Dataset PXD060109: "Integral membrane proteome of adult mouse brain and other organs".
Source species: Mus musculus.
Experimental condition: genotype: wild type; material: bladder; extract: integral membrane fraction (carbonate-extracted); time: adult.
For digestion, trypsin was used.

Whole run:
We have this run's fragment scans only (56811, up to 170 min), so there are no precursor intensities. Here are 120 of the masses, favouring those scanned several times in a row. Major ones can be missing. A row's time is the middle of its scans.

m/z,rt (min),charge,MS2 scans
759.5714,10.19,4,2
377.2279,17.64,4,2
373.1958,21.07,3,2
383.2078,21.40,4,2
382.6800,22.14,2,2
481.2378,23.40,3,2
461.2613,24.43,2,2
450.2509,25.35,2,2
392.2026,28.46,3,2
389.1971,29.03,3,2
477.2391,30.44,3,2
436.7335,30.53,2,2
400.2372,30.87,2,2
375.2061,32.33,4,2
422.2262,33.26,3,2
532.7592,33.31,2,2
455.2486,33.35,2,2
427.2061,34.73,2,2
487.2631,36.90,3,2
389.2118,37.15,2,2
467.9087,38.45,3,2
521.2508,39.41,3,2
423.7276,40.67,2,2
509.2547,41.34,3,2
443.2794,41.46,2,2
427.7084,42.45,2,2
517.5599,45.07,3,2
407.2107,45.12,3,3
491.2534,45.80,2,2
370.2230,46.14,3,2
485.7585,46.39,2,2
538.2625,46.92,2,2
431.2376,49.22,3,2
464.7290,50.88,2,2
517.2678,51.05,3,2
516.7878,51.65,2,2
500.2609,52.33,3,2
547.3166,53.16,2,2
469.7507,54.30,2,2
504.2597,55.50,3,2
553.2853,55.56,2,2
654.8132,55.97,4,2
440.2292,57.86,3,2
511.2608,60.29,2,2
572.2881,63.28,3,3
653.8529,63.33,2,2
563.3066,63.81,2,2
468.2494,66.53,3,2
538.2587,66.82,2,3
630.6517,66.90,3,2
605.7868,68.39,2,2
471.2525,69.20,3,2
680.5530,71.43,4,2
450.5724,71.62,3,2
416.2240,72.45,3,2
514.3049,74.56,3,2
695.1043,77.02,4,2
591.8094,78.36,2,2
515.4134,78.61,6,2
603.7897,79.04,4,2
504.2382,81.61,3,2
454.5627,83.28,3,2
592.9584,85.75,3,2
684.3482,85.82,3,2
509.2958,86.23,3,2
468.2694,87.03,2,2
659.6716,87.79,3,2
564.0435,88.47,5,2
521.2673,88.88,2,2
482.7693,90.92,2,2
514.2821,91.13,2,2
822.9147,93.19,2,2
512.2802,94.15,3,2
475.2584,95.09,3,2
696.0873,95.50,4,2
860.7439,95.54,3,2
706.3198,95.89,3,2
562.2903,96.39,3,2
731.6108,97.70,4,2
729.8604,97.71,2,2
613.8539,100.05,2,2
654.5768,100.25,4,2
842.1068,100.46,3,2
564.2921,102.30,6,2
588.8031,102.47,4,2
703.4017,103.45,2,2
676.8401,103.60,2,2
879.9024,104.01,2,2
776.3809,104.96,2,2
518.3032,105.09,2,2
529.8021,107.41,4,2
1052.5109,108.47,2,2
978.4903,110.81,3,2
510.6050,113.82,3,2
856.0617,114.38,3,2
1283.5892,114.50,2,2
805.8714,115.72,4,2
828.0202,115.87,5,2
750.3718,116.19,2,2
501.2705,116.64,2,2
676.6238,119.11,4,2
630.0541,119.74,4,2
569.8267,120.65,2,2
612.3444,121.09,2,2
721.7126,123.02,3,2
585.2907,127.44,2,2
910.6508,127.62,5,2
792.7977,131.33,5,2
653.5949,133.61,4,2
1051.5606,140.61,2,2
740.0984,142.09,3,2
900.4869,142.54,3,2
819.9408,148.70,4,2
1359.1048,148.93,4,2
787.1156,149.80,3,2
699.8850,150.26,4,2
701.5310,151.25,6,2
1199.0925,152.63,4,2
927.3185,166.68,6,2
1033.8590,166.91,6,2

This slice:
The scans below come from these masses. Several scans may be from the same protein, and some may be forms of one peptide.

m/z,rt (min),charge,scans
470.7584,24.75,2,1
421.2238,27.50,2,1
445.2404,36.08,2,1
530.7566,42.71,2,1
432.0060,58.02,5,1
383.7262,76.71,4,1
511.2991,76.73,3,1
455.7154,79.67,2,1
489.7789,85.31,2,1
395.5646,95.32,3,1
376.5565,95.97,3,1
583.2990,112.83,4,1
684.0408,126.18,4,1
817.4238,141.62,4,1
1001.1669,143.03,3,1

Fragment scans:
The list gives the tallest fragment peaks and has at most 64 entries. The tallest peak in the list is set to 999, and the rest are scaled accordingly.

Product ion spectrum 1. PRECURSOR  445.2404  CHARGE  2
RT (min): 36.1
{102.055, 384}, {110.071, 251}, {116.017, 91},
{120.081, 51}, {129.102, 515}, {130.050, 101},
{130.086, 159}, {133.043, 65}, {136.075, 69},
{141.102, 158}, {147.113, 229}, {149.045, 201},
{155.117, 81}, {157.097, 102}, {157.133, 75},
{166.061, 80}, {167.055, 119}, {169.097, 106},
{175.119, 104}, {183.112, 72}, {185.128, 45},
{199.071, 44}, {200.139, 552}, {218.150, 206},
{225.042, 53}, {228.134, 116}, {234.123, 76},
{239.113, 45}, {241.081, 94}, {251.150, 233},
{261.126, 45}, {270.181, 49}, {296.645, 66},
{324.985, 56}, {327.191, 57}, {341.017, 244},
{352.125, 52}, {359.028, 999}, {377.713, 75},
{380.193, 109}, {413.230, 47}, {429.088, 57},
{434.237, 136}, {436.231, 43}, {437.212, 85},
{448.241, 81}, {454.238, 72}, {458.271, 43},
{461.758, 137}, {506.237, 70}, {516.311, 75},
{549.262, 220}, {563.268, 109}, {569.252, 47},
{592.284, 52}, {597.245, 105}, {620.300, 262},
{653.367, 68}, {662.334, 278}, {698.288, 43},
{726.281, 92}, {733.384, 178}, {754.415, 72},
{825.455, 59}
Ranked matches:
1. GVLADGTTR	0.99
Protein: All-trans-retinol dehydrogenase [NAD(+)] ADH7 (Adh7, Q64437)
Annotated peaks: {"175.119": "y1", "434.237": "y4", "549.262": "y5", "620.300": "y6", "733.384": "y7", "157.097": "b2", "270.181": "b3", "129.102": "a2", "436.231": "precursor-H2O++"}
Further peaks fit a co-eluting peptide: IHEGC[Carbamidomethyl]EEPATHNALAK, 4+, precursor 444.96. Ions: y1 147.113, y2 218.150, b2 251.150, b3 380.193, b4 437.212, y5 516.311, b5 597.245, y7 754.415, y8 825.455

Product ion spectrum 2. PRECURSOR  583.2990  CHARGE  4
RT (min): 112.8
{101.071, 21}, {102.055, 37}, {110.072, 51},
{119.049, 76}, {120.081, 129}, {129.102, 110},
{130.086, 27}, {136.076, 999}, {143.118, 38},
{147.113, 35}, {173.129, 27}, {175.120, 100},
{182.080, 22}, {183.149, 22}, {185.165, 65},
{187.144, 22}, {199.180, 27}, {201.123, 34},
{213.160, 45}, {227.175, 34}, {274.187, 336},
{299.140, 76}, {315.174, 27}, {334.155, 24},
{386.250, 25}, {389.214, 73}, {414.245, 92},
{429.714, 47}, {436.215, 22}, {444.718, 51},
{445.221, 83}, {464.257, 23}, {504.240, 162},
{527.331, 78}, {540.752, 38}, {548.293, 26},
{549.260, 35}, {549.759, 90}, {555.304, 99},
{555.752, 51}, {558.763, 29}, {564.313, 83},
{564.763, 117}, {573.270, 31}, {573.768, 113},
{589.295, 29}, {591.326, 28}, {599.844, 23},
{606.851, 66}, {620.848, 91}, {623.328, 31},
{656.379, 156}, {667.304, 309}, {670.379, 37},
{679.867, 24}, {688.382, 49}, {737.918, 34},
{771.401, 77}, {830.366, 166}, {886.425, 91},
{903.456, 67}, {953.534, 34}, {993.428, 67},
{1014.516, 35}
Ranked matches: none found

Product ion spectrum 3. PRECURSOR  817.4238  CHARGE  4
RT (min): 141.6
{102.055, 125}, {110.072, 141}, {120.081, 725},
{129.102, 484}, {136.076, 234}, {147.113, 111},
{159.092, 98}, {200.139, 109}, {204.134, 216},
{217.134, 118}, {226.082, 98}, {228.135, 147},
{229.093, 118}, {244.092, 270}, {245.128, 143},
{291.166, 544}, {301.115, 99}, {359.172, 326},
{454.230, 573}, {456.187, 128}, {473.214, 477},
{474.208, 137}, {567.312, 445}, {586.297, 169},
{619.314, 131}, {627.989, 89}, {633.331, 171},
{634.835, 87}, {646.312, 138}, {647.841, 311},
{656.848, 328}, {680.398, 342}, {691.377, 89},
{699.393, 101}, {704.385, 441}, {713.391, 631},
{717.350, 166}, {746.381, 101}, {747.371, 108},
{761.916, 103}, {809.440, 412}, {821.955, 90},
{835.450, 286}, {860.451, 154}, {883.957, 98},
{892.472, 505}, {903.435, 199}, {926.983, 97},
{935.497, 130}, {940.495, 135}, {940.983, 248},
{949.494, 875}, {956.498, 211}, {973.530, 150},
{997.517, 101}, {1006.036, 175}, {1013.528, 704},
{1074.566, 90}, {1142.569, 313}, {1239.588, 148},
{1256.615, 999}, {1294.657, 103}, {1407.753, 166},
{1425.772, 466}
Ranked matches:
1. KFDLDQLITHTLPFNNINEGFELLYSGK	0.99
Protein: All-trans-retinol dehydrogenase [NAD(+)] ADH7 (Adh7, Q64437)
Annotated peaks: {"147.113": "y1", "204.134": "y2", "291.166": "y3", "454.230": "y4", "567.312": "y5", "680.398": "y6", "809.440": "y7", "1013.528": "y9", "1142.569": "y10", "1256.615": "y11", "619.314": "b5", "747.371": "b6", "860.451": "b7", "973.530": "b8", "656.848": "b11++", "1425.772": "b12", "713.391": "b12++", "761.916": "b13++", "835.450": "b14++", "892.472": "b15++", "949.494": "b16++", "633.331": "b16+++", "1006.036": "b17++", "129.102": "y1-H2O", "1239.588": "y11-NH3", "647.841": "b11-H2O++", "1407.753": "b12-H2O", "704.385": "b12-H2O++", "883.957": "b15-NH3++", "940.495": "b16-H2O++", "940.983": "b16-NH3++", "997.517": "b17-NH3++", "200.139": "int. NI-CO", "217.134": "int. PF-CO", "228.135": "int. NI", "229.093": "int. NN", "244.092": "int. DQ", "245.128": "int. PF", "301.115": "int. NEG", "359.172": "int. PFN", "473.214": "int. PFNN", "586.297": "int. PFNNI", "102.055": "E immonium", "110.072": "H immonium", "120.081": "F immonium", "136.076": "Y immonium"}

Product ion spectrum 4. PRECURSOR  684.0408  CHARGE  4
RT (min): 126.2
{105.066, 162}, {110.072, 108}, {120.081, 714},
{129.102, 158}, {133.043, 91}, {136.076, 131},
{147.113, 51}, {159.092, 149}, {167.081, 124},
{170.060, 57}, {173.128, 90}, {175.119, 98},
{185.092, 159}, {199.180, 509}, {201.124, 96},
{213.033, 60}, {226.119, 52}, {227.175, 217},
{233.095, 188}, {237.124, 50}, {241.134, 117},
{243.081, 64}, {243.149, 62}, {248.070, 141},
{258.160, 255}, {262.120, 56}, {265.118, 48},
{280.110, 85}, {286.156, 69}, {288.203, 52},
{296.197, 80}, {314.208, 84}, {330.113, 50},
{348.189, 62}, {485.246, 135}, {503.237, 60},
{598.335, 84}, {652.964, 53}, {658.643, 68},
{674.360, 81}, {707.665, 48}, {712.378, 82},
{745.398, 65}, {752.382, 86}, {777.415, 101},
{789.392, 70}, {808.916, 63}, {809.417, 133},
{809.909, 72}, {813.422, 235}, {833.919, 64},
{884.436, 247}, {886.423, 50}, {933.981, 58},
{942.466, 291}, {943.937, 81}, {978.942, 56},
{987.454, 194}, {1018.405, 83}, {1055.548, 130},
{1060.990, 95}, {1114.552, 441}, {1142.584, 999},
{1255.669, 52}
Ranked matches: no reliable match
Several fragments fit a peptide of similar m/z: IISLETYNLFR, 2+, precursor 684.88. Ions: y1 175.119, b2 227.175, b3 314.208, y5 712.378, y6 813.422, y7 942.466, y8 1055.548, y9 1142.584, y10 1255.669

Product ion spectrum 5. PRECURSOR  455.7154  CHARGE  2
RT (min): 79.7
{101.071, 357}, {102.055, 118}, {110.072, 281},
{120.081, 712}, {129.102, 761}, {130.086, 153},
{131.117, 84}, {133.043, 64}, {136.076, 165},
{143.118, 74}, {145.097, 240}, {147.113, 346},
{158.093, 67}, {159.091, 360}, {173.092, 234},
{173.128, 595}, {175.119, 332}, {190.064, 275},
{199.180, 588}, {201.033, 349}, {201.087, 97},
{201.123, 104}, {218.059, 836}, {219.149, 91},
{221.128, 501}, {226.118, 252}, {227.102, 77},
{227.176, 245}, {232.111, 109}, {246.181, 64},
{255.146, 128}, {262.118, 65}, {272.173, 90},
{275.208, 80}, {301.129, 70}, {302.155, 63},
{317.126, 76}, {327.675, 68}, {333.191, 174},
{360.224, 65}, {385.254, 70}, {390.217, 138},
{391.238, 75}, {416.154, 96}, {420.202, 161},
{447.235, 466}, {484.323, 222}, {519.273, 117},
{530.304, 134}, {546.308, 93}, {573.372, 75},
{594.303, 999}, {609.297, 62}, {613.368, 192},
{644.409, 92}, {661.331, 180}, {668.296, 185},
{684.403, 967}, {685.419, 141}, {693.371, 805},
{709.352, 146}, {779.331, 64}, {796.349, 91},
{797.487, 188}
Ranked matches:
1. GC[Carbamidomethyl]VFGGWK	0.99
Protein: All-trans-retinol dehydrogenase [NAD(+)] ADH7 (Adh7, Q64437)
Annotated peaks: {"147.113": "y1", "333.191": "y2", "390.217": "y3", "447.235": "y4", "594.303": "y5", "693.371": "y6", "218.059": "b2", "317.126": "b3", "129.102": "y1-H2O", "130.086": "y1-NH3", "190.064": "a2", "262.118": "int. FGG", "301.129": "int. GGW", "120.081": "F immonium", "133.043": "C(cam) immonium", "159.091": "W immonium"}

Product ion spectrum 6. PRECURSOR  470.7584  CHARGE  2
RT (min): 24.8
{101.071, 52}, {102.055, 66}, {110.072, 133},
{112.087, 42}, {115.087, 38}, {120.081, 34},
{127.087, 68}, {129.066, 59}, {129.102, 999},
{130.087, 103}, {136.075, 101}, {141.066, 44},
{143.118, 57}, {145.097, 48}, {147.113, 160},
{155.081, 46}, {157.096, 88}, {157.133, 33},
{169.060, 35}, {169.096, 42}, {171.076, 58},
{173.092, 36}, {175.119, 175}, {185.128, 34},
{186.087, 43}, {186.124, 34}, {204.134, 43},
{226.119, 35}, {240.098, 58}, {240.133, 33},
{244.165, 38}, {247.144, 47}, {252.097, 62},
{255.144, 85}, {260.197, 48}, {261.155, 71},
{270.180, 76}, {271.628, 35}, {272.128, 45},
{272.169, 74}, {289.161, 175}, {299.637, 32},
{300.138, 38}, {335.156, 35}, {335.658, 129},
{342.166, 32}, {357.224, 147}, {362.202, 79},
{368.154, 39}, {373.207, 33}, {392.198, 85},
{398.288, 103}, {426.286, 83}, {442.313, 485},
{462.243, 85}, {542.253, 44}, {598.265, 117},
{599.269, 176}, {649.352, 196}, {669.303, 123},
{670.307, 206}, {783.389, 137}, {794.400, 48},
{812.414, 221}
Ranked matches:
1. KYSSLTGGK	0.99
Protein: Pleckstrin homology-like domain family B member 2 (Phldb2, Q8K1N2)
Annotated peaks: {"147.113": "y1", "204.134": "y2", "261.155": "y3", "362.202": "y4", "649.352": "y7", "812.414": "y8", "794.400": "b8", "129.102": "y1-H2O", "130.087": "y1-NH3", "186.124": "y2-H2O", "173.092": "y4-NH3++", "462.243": "precursor-NH3++", "136.075": "Y immonium"}

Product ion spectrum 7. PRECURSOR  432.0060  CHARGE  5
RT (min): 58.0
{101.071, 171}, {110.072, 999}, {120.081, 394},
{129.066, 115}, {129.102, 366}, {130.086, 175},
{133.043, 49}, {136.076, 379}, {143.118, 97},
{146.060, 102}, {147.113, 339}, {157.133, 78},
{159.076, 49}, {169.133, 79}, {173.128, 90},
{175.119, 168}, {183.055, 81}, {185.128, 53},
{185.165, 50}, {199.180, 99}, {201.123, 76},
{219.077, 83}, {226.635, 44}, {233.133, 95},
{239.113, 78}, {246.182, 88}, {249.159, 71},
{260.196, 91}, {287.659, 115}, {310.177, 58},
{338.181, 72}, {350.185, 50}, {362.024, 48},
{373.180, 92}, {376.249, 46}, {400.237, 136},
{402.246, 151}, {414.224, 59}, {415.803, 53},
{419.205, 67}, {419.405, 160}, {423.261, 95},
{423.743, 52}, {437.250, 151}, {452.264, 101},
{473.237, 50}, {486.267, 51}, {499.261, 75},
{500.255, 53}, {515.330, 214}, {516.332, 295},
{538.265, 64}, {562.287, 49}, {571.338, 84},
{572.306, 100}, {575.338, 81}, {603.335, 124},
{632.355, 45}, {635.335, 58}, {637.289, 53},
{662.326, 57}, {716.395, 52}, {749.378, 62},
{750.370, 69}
Ranked matches:
1. HTVVHLAC[Carbamidomethyl]M[Oxidation]C[Carbamidomethyl]HSFHYIK	0.90
Protein: Very-long-chain enoyl-CoA reductase (Tecr, Q9CY27)
Annotated peaks: {"147.113": "y1", "260.196": "y2", "423.261": "y3", "239.113": "b2", "338.181": "b3", "437.250": "b4", "287.659": "b5++", "129.102": "y1-H2O", "130.086": "y1-NH3", "419.205": "precursor-CH4SO^5", "110.072": "H immonium", "120.081": "F immonium", "133.043": "C(cam) immonium", "136.076": "Y immonium", "419.405": "precursor-CH4SO^5 iso1"}

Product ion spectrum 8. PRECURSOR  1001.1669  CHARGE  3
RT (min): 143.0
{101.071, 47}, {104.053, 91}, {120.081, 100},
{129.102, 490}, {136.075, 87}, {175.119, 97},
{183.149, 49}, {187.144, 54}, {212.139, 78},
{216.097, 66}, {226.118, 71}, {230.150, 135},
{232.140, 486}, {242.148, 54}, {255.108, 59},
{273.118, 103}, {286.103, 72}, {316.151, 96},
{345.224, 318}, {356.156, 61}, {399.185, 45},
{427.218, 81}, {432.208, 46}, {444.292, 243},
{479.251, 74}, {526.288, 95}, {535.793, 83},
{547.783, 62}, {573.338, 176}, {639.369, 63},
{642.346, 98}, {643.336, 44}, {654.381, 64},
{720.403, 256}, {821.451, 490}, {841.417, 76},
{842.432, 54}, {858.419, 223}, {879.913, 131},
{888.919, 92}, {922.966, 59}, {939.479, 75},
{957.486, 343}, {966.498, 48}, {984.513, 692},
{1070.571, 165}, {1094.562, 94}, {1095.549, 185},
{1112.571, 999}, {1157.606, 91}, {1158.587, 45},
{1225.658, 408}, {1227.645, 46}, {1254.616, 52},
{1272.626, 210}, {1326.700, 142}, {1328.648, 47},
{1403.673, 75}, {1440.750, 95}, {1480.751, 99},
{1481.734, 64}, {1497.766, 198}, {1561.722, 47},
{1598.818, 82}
Ranked matches:
1. DSTKPISEVLSDMTGNTIQYTFEVIGR	0.99
Protein: All-trans-retinol dehydrogenase [NAD(+)] ADH7 (Adh7, Q64437)
Annotated peaks: {"175.119": "y1", "232.140": "y2", "345.224": "y3", "444.292": "y4", "573.338": "y5", "720.403": "y6", "821.451": "y7", "984.513": "y8", "1112.571": "y9", "1225.658": "y10", "1326.700": "y11", "1440.750": "y12", "1497.766": "y13", "1598.818": "y14", "432.208": "b4", "642.346": "b6", "858.419": "b8", "957.486": "b9", "479.251": "b9++", "1070.571": "b10", "535.793": "b10++", "1157.606": "b11", "1272.626": "b12", "1403.673": "b13", "888.919": "b17++", "966.498": "y8-H2O", "1094.562": "y9-H2O", "1095.549": "y9-NH3", "547.783": "y9-H2O++", "1480.751": "y13-NH3", "286.103": "b3-H2O", "939.479": "b9-H2O", "1254.616": "b12-H2O", "879.913": "b17-H2O++", "212.139": "int. TK-H2O", "216.097": "int. NT", "230.150": "int. TK", "242.148": "int. IQ", "255.108": "int. TGN-H2O", "273.118": "int. TGN", "316.151": "int. SEV", "427.218": "int. PISE", "526.288": "int. PISEV", "639.369": "int. PISEVL", "101.071": "Q immonium", "104.053": "M immonium", "120.081": "F immonium", "136.075": "Y immonium"}

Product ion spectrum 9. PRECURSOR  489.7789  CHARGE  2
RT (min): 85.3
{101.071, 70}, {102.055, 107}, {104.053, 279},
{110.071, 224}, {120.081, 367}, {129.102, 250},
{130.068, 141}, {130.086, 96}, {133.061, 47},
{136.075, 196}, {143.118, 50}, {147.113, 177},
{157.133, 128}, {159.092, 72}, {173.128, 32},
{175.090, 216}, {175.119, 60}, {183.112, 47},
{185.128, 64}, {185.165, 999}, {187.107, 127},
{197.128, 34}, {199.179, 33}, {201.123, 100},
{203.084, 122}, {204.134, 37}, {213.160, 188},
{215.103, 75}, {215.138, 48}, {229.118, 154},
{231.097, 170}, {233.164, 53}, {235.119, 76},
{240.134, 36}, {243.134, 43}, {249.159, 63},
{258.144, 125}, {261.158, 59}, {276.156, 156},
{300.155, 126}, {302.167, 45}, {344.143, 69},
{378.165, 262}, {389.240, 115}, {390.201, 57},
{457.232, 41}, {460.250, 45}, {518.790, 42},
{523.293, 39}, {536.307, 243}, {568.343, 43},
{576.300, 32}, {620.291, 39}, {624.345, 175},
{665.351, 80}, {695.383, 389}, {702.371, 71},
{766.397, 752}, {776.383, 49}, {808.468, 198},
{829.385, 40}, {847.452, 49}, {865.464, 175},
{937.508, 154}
Ranked matches:
1. LVTEFLEK	0.99
Protein: All-trans-retinol dehydrogenase [NAD(+)] ADH7 (Adh7, Q64437)
Annotated peaks: {"147.113": "y1", "276.156": "y2", "389.240": "y3", "536.307": "y4", "665.351": "y5", "766.397": "y6", "865.464": "y7", "213.160": "b2", "129.102": "y1-H2O", "130.086": "y1-NH3", "258.144": "y2-H2O", "847.452": "y7-H2O", "185.165": "a2", "173.128": "int. VT-CO", "183.112": "int. VT-H2O", "201.123": "int. VT", "215.138": "int. LE-CO", "231.097": "int. TE", "233.164": "int. FL-CO", "243.134": "int. LE", "261.158": "int. FL", "378.165": "int. TEF", "390.201": "int. EFL", "102.055": "E immonium", "120.081": "F immonium"}

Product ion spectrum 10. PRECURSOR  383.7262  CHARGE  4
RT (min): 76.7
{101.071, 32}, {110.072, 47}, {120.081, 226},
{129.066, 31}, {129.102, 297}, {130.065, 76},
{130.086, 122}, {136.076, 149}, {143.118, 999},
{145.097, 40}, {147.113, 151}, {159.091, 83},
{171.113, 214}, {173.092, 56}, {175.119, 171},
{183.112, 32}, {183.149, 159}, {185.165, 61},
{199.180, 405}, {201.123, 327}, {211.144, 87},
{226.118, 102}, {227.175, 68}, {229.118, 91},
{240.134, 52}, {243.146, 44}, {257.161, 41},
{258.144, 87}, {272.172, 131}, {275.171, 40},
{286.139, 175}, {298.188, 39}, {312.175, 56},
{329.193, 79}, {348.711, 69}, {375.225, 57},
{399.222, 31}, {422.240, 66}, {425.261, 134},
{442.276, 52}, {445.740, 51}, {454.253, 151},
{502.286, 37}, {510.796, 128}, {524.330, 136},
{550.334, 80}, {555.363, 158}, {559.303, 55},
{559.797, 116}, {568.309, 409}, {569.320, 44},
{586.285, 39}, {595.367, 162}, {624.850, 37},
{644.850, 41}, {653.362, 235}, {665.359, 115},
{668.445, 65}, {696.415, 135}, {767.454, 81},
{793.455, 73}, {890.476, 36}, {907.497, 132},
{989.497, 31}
Ranked matches:
1. IIGIDINKDKFQK	0.99
Protein: All-trans-retinol dehydrogenase [NAD(+)] ADH7 (Adh7, Q64437)
Annotated peaks: {"147.113": "y1", "275.171": "y2", "422.240": "y3", "550.334": "y4", "665.359": "y5", "793.455": "y6", "907.497": "y7", "454.253": "y7++", "510.796": "y8++", "568.309": "y9++", "624.850": "y10++", "653.362": "y11++", "227.175": "b2", "129.102": "y1-H2O", "130.086": "y1-NH3", "257.161": "y2-H2O", "258.144": "y2-NH3", "890.476": "y7-NH3", "445.740": "y7-NH3++", "502.286": "y8-NH3++", "559.303": "y9-H2O++", "559.797": "y9-NH3++", "644.850": "y11-NH3++", "425.261": "b8-H2O++", "199.180": "a2", "399.222": "int. IGID", "101.071": "Q immonium", "120.081": "F immonium"}
Further peaks fit a co-eluting peptide: DGLVATAVLHR, 3+, precursor 384.56. Ions: y1 175.119, b3 286.139, y2 312.175, y4 524.330, y5 595.367, y6 696.415, y7 767.454

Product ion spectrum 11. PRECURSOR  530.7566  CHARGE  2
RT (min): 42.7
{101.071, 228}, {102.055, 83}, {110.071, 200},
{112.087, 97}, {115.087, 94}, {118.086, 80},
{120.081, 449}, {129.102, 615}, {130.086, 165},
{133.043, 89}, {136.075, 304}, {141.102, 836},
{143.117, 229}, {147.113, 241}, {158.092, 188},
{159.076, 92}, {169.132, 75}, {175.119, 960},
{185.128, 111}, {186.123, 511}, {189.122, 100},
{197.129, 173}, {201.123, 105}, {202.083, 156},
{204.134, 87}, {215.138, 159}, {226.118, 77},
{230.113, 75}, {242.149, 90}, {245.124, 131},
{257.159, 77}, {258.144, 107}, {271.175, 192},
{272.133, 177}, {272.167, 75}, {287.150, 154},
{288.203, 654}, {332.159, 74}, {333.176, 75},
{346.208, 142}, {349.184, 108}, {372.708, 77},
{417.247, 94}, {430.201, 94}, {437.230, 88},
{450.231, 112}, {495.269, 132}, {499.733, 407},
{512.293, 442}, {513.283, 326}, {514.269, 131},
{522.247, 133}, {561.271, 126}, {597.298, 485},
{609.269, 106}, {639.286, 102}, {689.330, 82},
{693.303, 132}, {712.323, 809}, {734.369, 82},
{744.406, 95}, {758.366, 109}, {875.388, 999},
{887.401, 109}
Ranked matches:
1. [Carbamidomethyl]-KYDFTSSR	0.60
2. K[Carbamidomethyl]YDFTSSR	0.25
The site of the modification is ambiguous.
Protein: Very-long-chain enoyl-CoA reductase (Tecr, Q9CY27)
Annotated peaks for the first candidate: {"175.119": "y1", "450.231": "y4", "597.298": "y5", "875.388": "y7", "186.123": "b1", "349.184": "b2", "712.323": "b5", "158.092": "y1-NH3", "245.124": "y2-NH3", "332.159": "b2-NH3", "522.247": "precursor-NH3++", "112.087": "R-NH3 immonium", "120.081": "F immonium", "136.075": "Y immonium"}

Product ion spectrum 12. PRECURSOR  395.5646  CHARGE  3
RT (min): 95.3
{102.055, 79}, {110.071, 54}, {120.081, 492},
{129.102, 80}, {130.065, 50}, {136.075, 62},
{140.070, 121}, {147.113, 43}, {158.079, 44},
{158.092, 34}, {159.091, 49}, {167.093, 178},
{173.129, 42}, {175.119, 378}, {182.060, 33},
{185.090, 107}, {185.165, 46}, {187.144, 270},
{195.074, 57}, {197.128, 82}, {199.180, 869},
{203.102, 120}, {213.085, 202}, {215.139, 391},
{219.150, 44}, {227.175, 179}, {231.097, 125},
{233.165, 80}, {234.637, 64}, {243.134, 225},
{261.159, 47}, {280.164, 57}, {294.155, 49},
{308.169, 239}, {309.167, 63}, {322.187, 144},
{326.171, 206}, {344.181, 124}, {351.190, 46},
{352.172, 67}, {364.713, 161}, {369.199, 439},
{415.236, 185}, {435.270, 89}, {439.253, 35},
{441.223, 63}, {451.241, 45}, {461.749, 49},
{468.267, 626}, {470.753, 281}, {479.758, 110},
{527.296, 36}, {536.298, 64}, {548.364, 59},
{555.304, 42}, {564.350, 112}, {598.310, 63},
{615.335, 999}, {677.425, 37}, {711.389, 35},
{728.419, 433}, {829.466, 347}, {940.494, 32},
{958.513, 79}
Ranked matches:
1. LLETLFVH[Carbamidomethyl]R	0.90
Protein: Very-long-chain enoyl-CoA reductase (Tecr, Q9CY27)
Annotated peaks: {"175.119": "y1", "369.199": "y2", "468.267": "y3", "234.637": "y3++", "615.335": "y4", "308.169": "y4++", "728.419": "y5", "364.713": "y5++", "829.466": "y6", "415.236": "y6++", "958.513": "y7", "479.758": "y7++", "536.298": "y8++", "227.175": "b2", "158.092": "y1-NH3", "351.190": "y2-H2O", "352.172": "y2-NH3", "451.241": "y3-NH3", "598.310": "y4-NH3", "711.389": "y5-NH3", "940.494": "y7-H2O", "470.753": "y7-H2O++", "527.296": "y8-H2O++", "439.253": "b4-H2O", "199.180": "a2", "187.144": "int. TL-CO", "197.128": "int. TL-H2O", "203.102": "int. ET-CO", "213.085": "int. ET-H2O", "215.139": "int. TL", "231.097": "int. ET", "233.165": "int. LF-CO", "243.134": "int. LE", "261.159": "int. LF", "294.155": "int. VH[Carbamidomethyl]", "326.171": "int. LET-H2O", "344.181": "int. LET", "441.223": "int. FVH[Carbamidomethyl]", "102.055": "E immonium", "110.071": "H immonium", "120.081": "F immonium"}

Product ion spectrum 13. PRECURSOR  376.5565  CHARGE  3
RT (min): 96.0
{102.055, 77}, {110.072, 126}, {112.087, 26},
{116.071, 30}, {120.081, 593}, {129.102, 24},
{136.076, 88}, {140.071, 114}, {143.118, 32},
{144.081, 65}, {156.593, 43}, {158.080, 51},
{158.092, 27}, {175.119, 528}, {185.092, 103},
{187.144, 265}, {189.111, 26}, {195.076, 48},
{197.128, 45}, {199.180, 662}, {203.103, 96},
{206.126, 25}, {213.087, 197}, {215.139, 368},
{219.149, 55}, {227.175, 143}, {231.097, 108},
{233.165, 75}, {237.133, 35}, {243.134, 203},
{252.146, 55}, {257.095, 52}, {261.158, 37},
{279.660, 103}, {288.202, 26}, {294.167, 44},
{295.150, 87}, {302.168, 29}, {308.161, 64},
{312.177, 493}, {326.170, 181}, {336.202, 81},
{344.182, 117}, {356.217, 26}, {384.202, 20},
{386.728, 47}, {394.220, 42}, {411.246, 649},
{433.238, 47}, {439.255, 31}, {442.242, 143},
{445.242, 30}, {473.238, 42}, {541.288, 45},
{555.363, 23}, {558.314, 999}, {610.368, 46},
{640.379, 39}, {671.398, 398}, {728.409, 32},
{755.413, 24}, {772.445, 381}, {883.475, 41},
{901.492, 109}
Relative to scan 12, the neutral mass is about 57.02 Da lighter. Recurring here: that scan's b2 and y1. Shifted by that mass, divided by the ion's charge: scan 12's y2 to 312.177, y3 to 411.246, y3++ to 206.126, y4 to 558.314, y4++ to 279.660.
Ranked matches:
1. LLETLFVHR	0.99
Protein: Very-long-chain enoyl-CoA reductase (Tecr, Q9CY27)
Annotated peaks: {"175.119": "y1", "312.177": "y2", "156.593": "y2++", "411.246": "y3", "206.126": "y3++", "558.314": "y4", "279.660": "y4++", "671.398": "y5", "336.202": "y5++", "772.445": "y6", "386.728": "y6++", "901.492": "y7", "227.175": "b2", "356.217": "b3", "158.092": "y1-NH3", "294.167": "y2-H2O", "295.150": "y2-NH3", "394.220": "y3-NH3", "541.288": "y4-NH3", "755.413": "y6-NH3", "883.475": "y7-H2O", "442.242": "y7-H2O++", "439.255": "b4-H2O", "199.180": "a2", "187.144": "int. TL-CO", "197.128": "int. TL-H2O", "203.103": "int. ET-CO", "213.087": "int. ET-H2O", "215.139": "int. TL", "231.097": "int. ET", "233.165": "int. LF-CO", "237.133": "int. VH", "243.134": "int. LE", "261.158": "int. LF", "326.170": "int. LET-H2O", "344.182": "int. LET", "384.202": "int. FVH", "102.055": "E immonium", "110.072": "H immonium", "112.087": "R-NH3 immonium", "120.081": "F immonium"}

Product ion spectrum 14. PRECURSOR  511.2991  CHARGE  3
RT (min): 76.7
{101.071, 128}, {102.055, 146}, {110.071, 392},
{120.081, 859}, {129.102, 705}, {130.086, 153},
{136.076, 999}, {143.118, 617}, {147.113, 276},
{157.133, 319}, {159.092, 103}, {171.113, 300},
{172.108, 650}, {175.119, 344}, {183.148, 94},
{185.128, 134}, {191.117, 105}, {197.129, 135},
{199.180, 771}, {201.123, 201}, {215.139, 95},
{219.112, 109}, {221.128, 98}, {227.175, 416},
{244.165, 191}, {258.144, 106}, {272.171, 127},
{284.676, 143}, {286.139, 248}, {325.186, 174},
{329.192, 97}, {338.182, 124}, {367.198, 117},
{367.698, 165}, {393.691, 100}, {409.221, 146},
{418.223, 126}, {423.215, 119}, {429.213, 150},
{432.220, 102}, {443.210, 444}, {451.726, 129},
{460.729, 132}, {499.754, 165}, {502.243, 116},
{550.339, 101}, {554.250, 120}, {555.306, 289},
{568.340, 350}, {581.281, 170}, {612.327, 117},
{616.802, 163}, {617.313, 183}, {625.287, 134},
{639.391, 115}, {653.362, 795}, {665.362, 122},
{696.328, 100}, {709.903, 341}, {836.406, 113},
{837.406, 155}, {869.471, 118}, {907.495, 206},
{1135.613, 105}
Same neutral mass as scan 10, in a different charge state and at about the same time. Recurring here: that scan's b2, y1, y4, y5, y7 and y11++.
Ranked matches:
1. IIGIDINKDKFQK	0.99
Protein: All-trans-retinol dehydrogenase [NAD(+)] ADH7 (Adh7, Q64437)
Annotated peaks: {"147.113": "y1", "550.339": "y4", "665.362": "y5", "907.495": "y7", "1135.613": "y9", "653.362": "y11++", "709.903": "y12++", "227.175": "b2", "129.102": "y1-H2O", "130.086": "y1-NH3", "258.144": "y2-NH3", "199.180": "a2", "286.139": "int. GID", "101.071": "Q immonium", "120.081": "F immonium"}

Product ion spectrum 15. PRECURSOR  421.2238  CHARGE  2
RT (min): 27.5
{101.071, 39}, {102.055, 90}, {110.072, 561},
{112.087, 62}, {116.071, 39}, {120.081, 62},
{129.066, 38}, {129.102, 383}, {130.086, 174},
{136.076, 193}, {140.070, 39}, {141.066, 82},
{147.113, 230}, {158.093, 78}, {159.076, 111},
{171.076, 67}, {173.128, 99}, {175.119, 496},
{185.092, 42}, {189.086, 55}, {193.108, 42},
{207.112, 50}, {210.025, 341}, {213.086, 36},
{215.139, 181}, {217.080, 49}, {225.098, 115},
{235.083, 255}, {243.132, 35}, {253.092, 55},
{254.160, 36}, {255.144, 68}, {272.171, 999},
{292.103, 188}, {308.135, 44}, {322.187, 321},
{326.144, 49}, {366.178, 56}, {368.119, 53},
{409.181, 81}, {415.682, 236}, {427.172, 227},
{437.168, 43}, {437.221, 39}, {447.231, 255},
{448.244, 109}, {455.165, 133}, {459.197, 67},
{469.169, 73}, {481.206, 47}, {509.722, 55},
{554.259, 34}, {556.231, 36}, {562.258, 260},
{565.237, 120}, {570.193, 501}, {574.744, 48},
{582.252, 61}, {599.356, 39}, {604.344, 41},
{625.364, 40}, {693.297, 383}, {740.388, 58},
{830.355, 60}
Ranked matches:
1. TDDHIIK	0.90
Protein: All-trans-retinol dehydrogenase [NAD(+)] ADH7 (Adh7, Q64437)
Annotated peaks: {"147.113": "y1", "625.364": "y5", "740.388": "y6", "217.080": "b2", "469.169": "b4", "582.252": "b5", "129.102": "y1-H2O", "130.086": "y1-NH3", "189.086": "a2", "554.259": "a5", "110.072": "H immonium"}
Further peaks fit a co-eluting peptide: IETSHMDGTNR, 3+, precursor 420.86. Ions: y1 175.119, b2 243.132, y4 447.231, y5 562.258, y6 693.297, y7 830.355

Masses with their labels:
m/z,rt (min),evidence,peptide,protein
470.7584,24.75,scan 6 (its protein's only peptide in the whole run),KYSSLTGGK,Phldb2 (rests on one peptide)
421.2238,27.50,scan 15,TDDHIIK,Adh7
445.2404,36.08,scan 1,GVLADGTTR,Adh7
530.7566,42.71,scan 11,[Carbamidomethyl]-KYDFTSSR (site uncertain),Tecr
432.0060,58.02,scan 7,HTVVHLAC[Carbamidomethyl]M[Oxidation]C[Carbamidomethyl]HSFHYIK,Tecr
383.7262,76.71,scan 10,IIGIDINKDKFQK,Adh7
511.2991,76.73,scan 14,IIGIDINKDKFQK,Adh7
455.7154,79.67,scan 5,GC[Carbamidomethyl]VFGGWK,Adh7
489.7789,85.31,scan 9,LVTEFLEK,Adh7
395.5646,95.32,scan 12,LLETLFVH[Carbamidomethyl]R,Tecr
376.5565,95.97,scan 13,LLETLFVHR,Tecr
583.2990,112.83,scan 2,no label,-
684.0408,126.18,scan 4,no label,-
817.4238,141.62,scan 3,KFDLDQLITHTLPFNNINEGFELLYSGK,Adh7
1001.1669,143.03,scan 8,DSTKPISEVLSDMTGNTIQYTFEVIGR,Adh7

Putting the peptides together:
- Scans 1, 3, 5, 8, 9, 10, 14 and 15: 7 peptides of All-trans-retinol dehydrogenase [NAD(+)] ADH7 (Adh7, Q64437). These scans cover residues 49-55, 121-129, 219-231, 245-271, 316-323 and 331-366 of its 374 residues.
- Scans 7, 11, 12 and 13: 3 peptides of Very-long-chain enoyl-CoA reductase (Tecr, Q9CY27). These scans cover residues 116-140 and 142-150 of its 308 residues.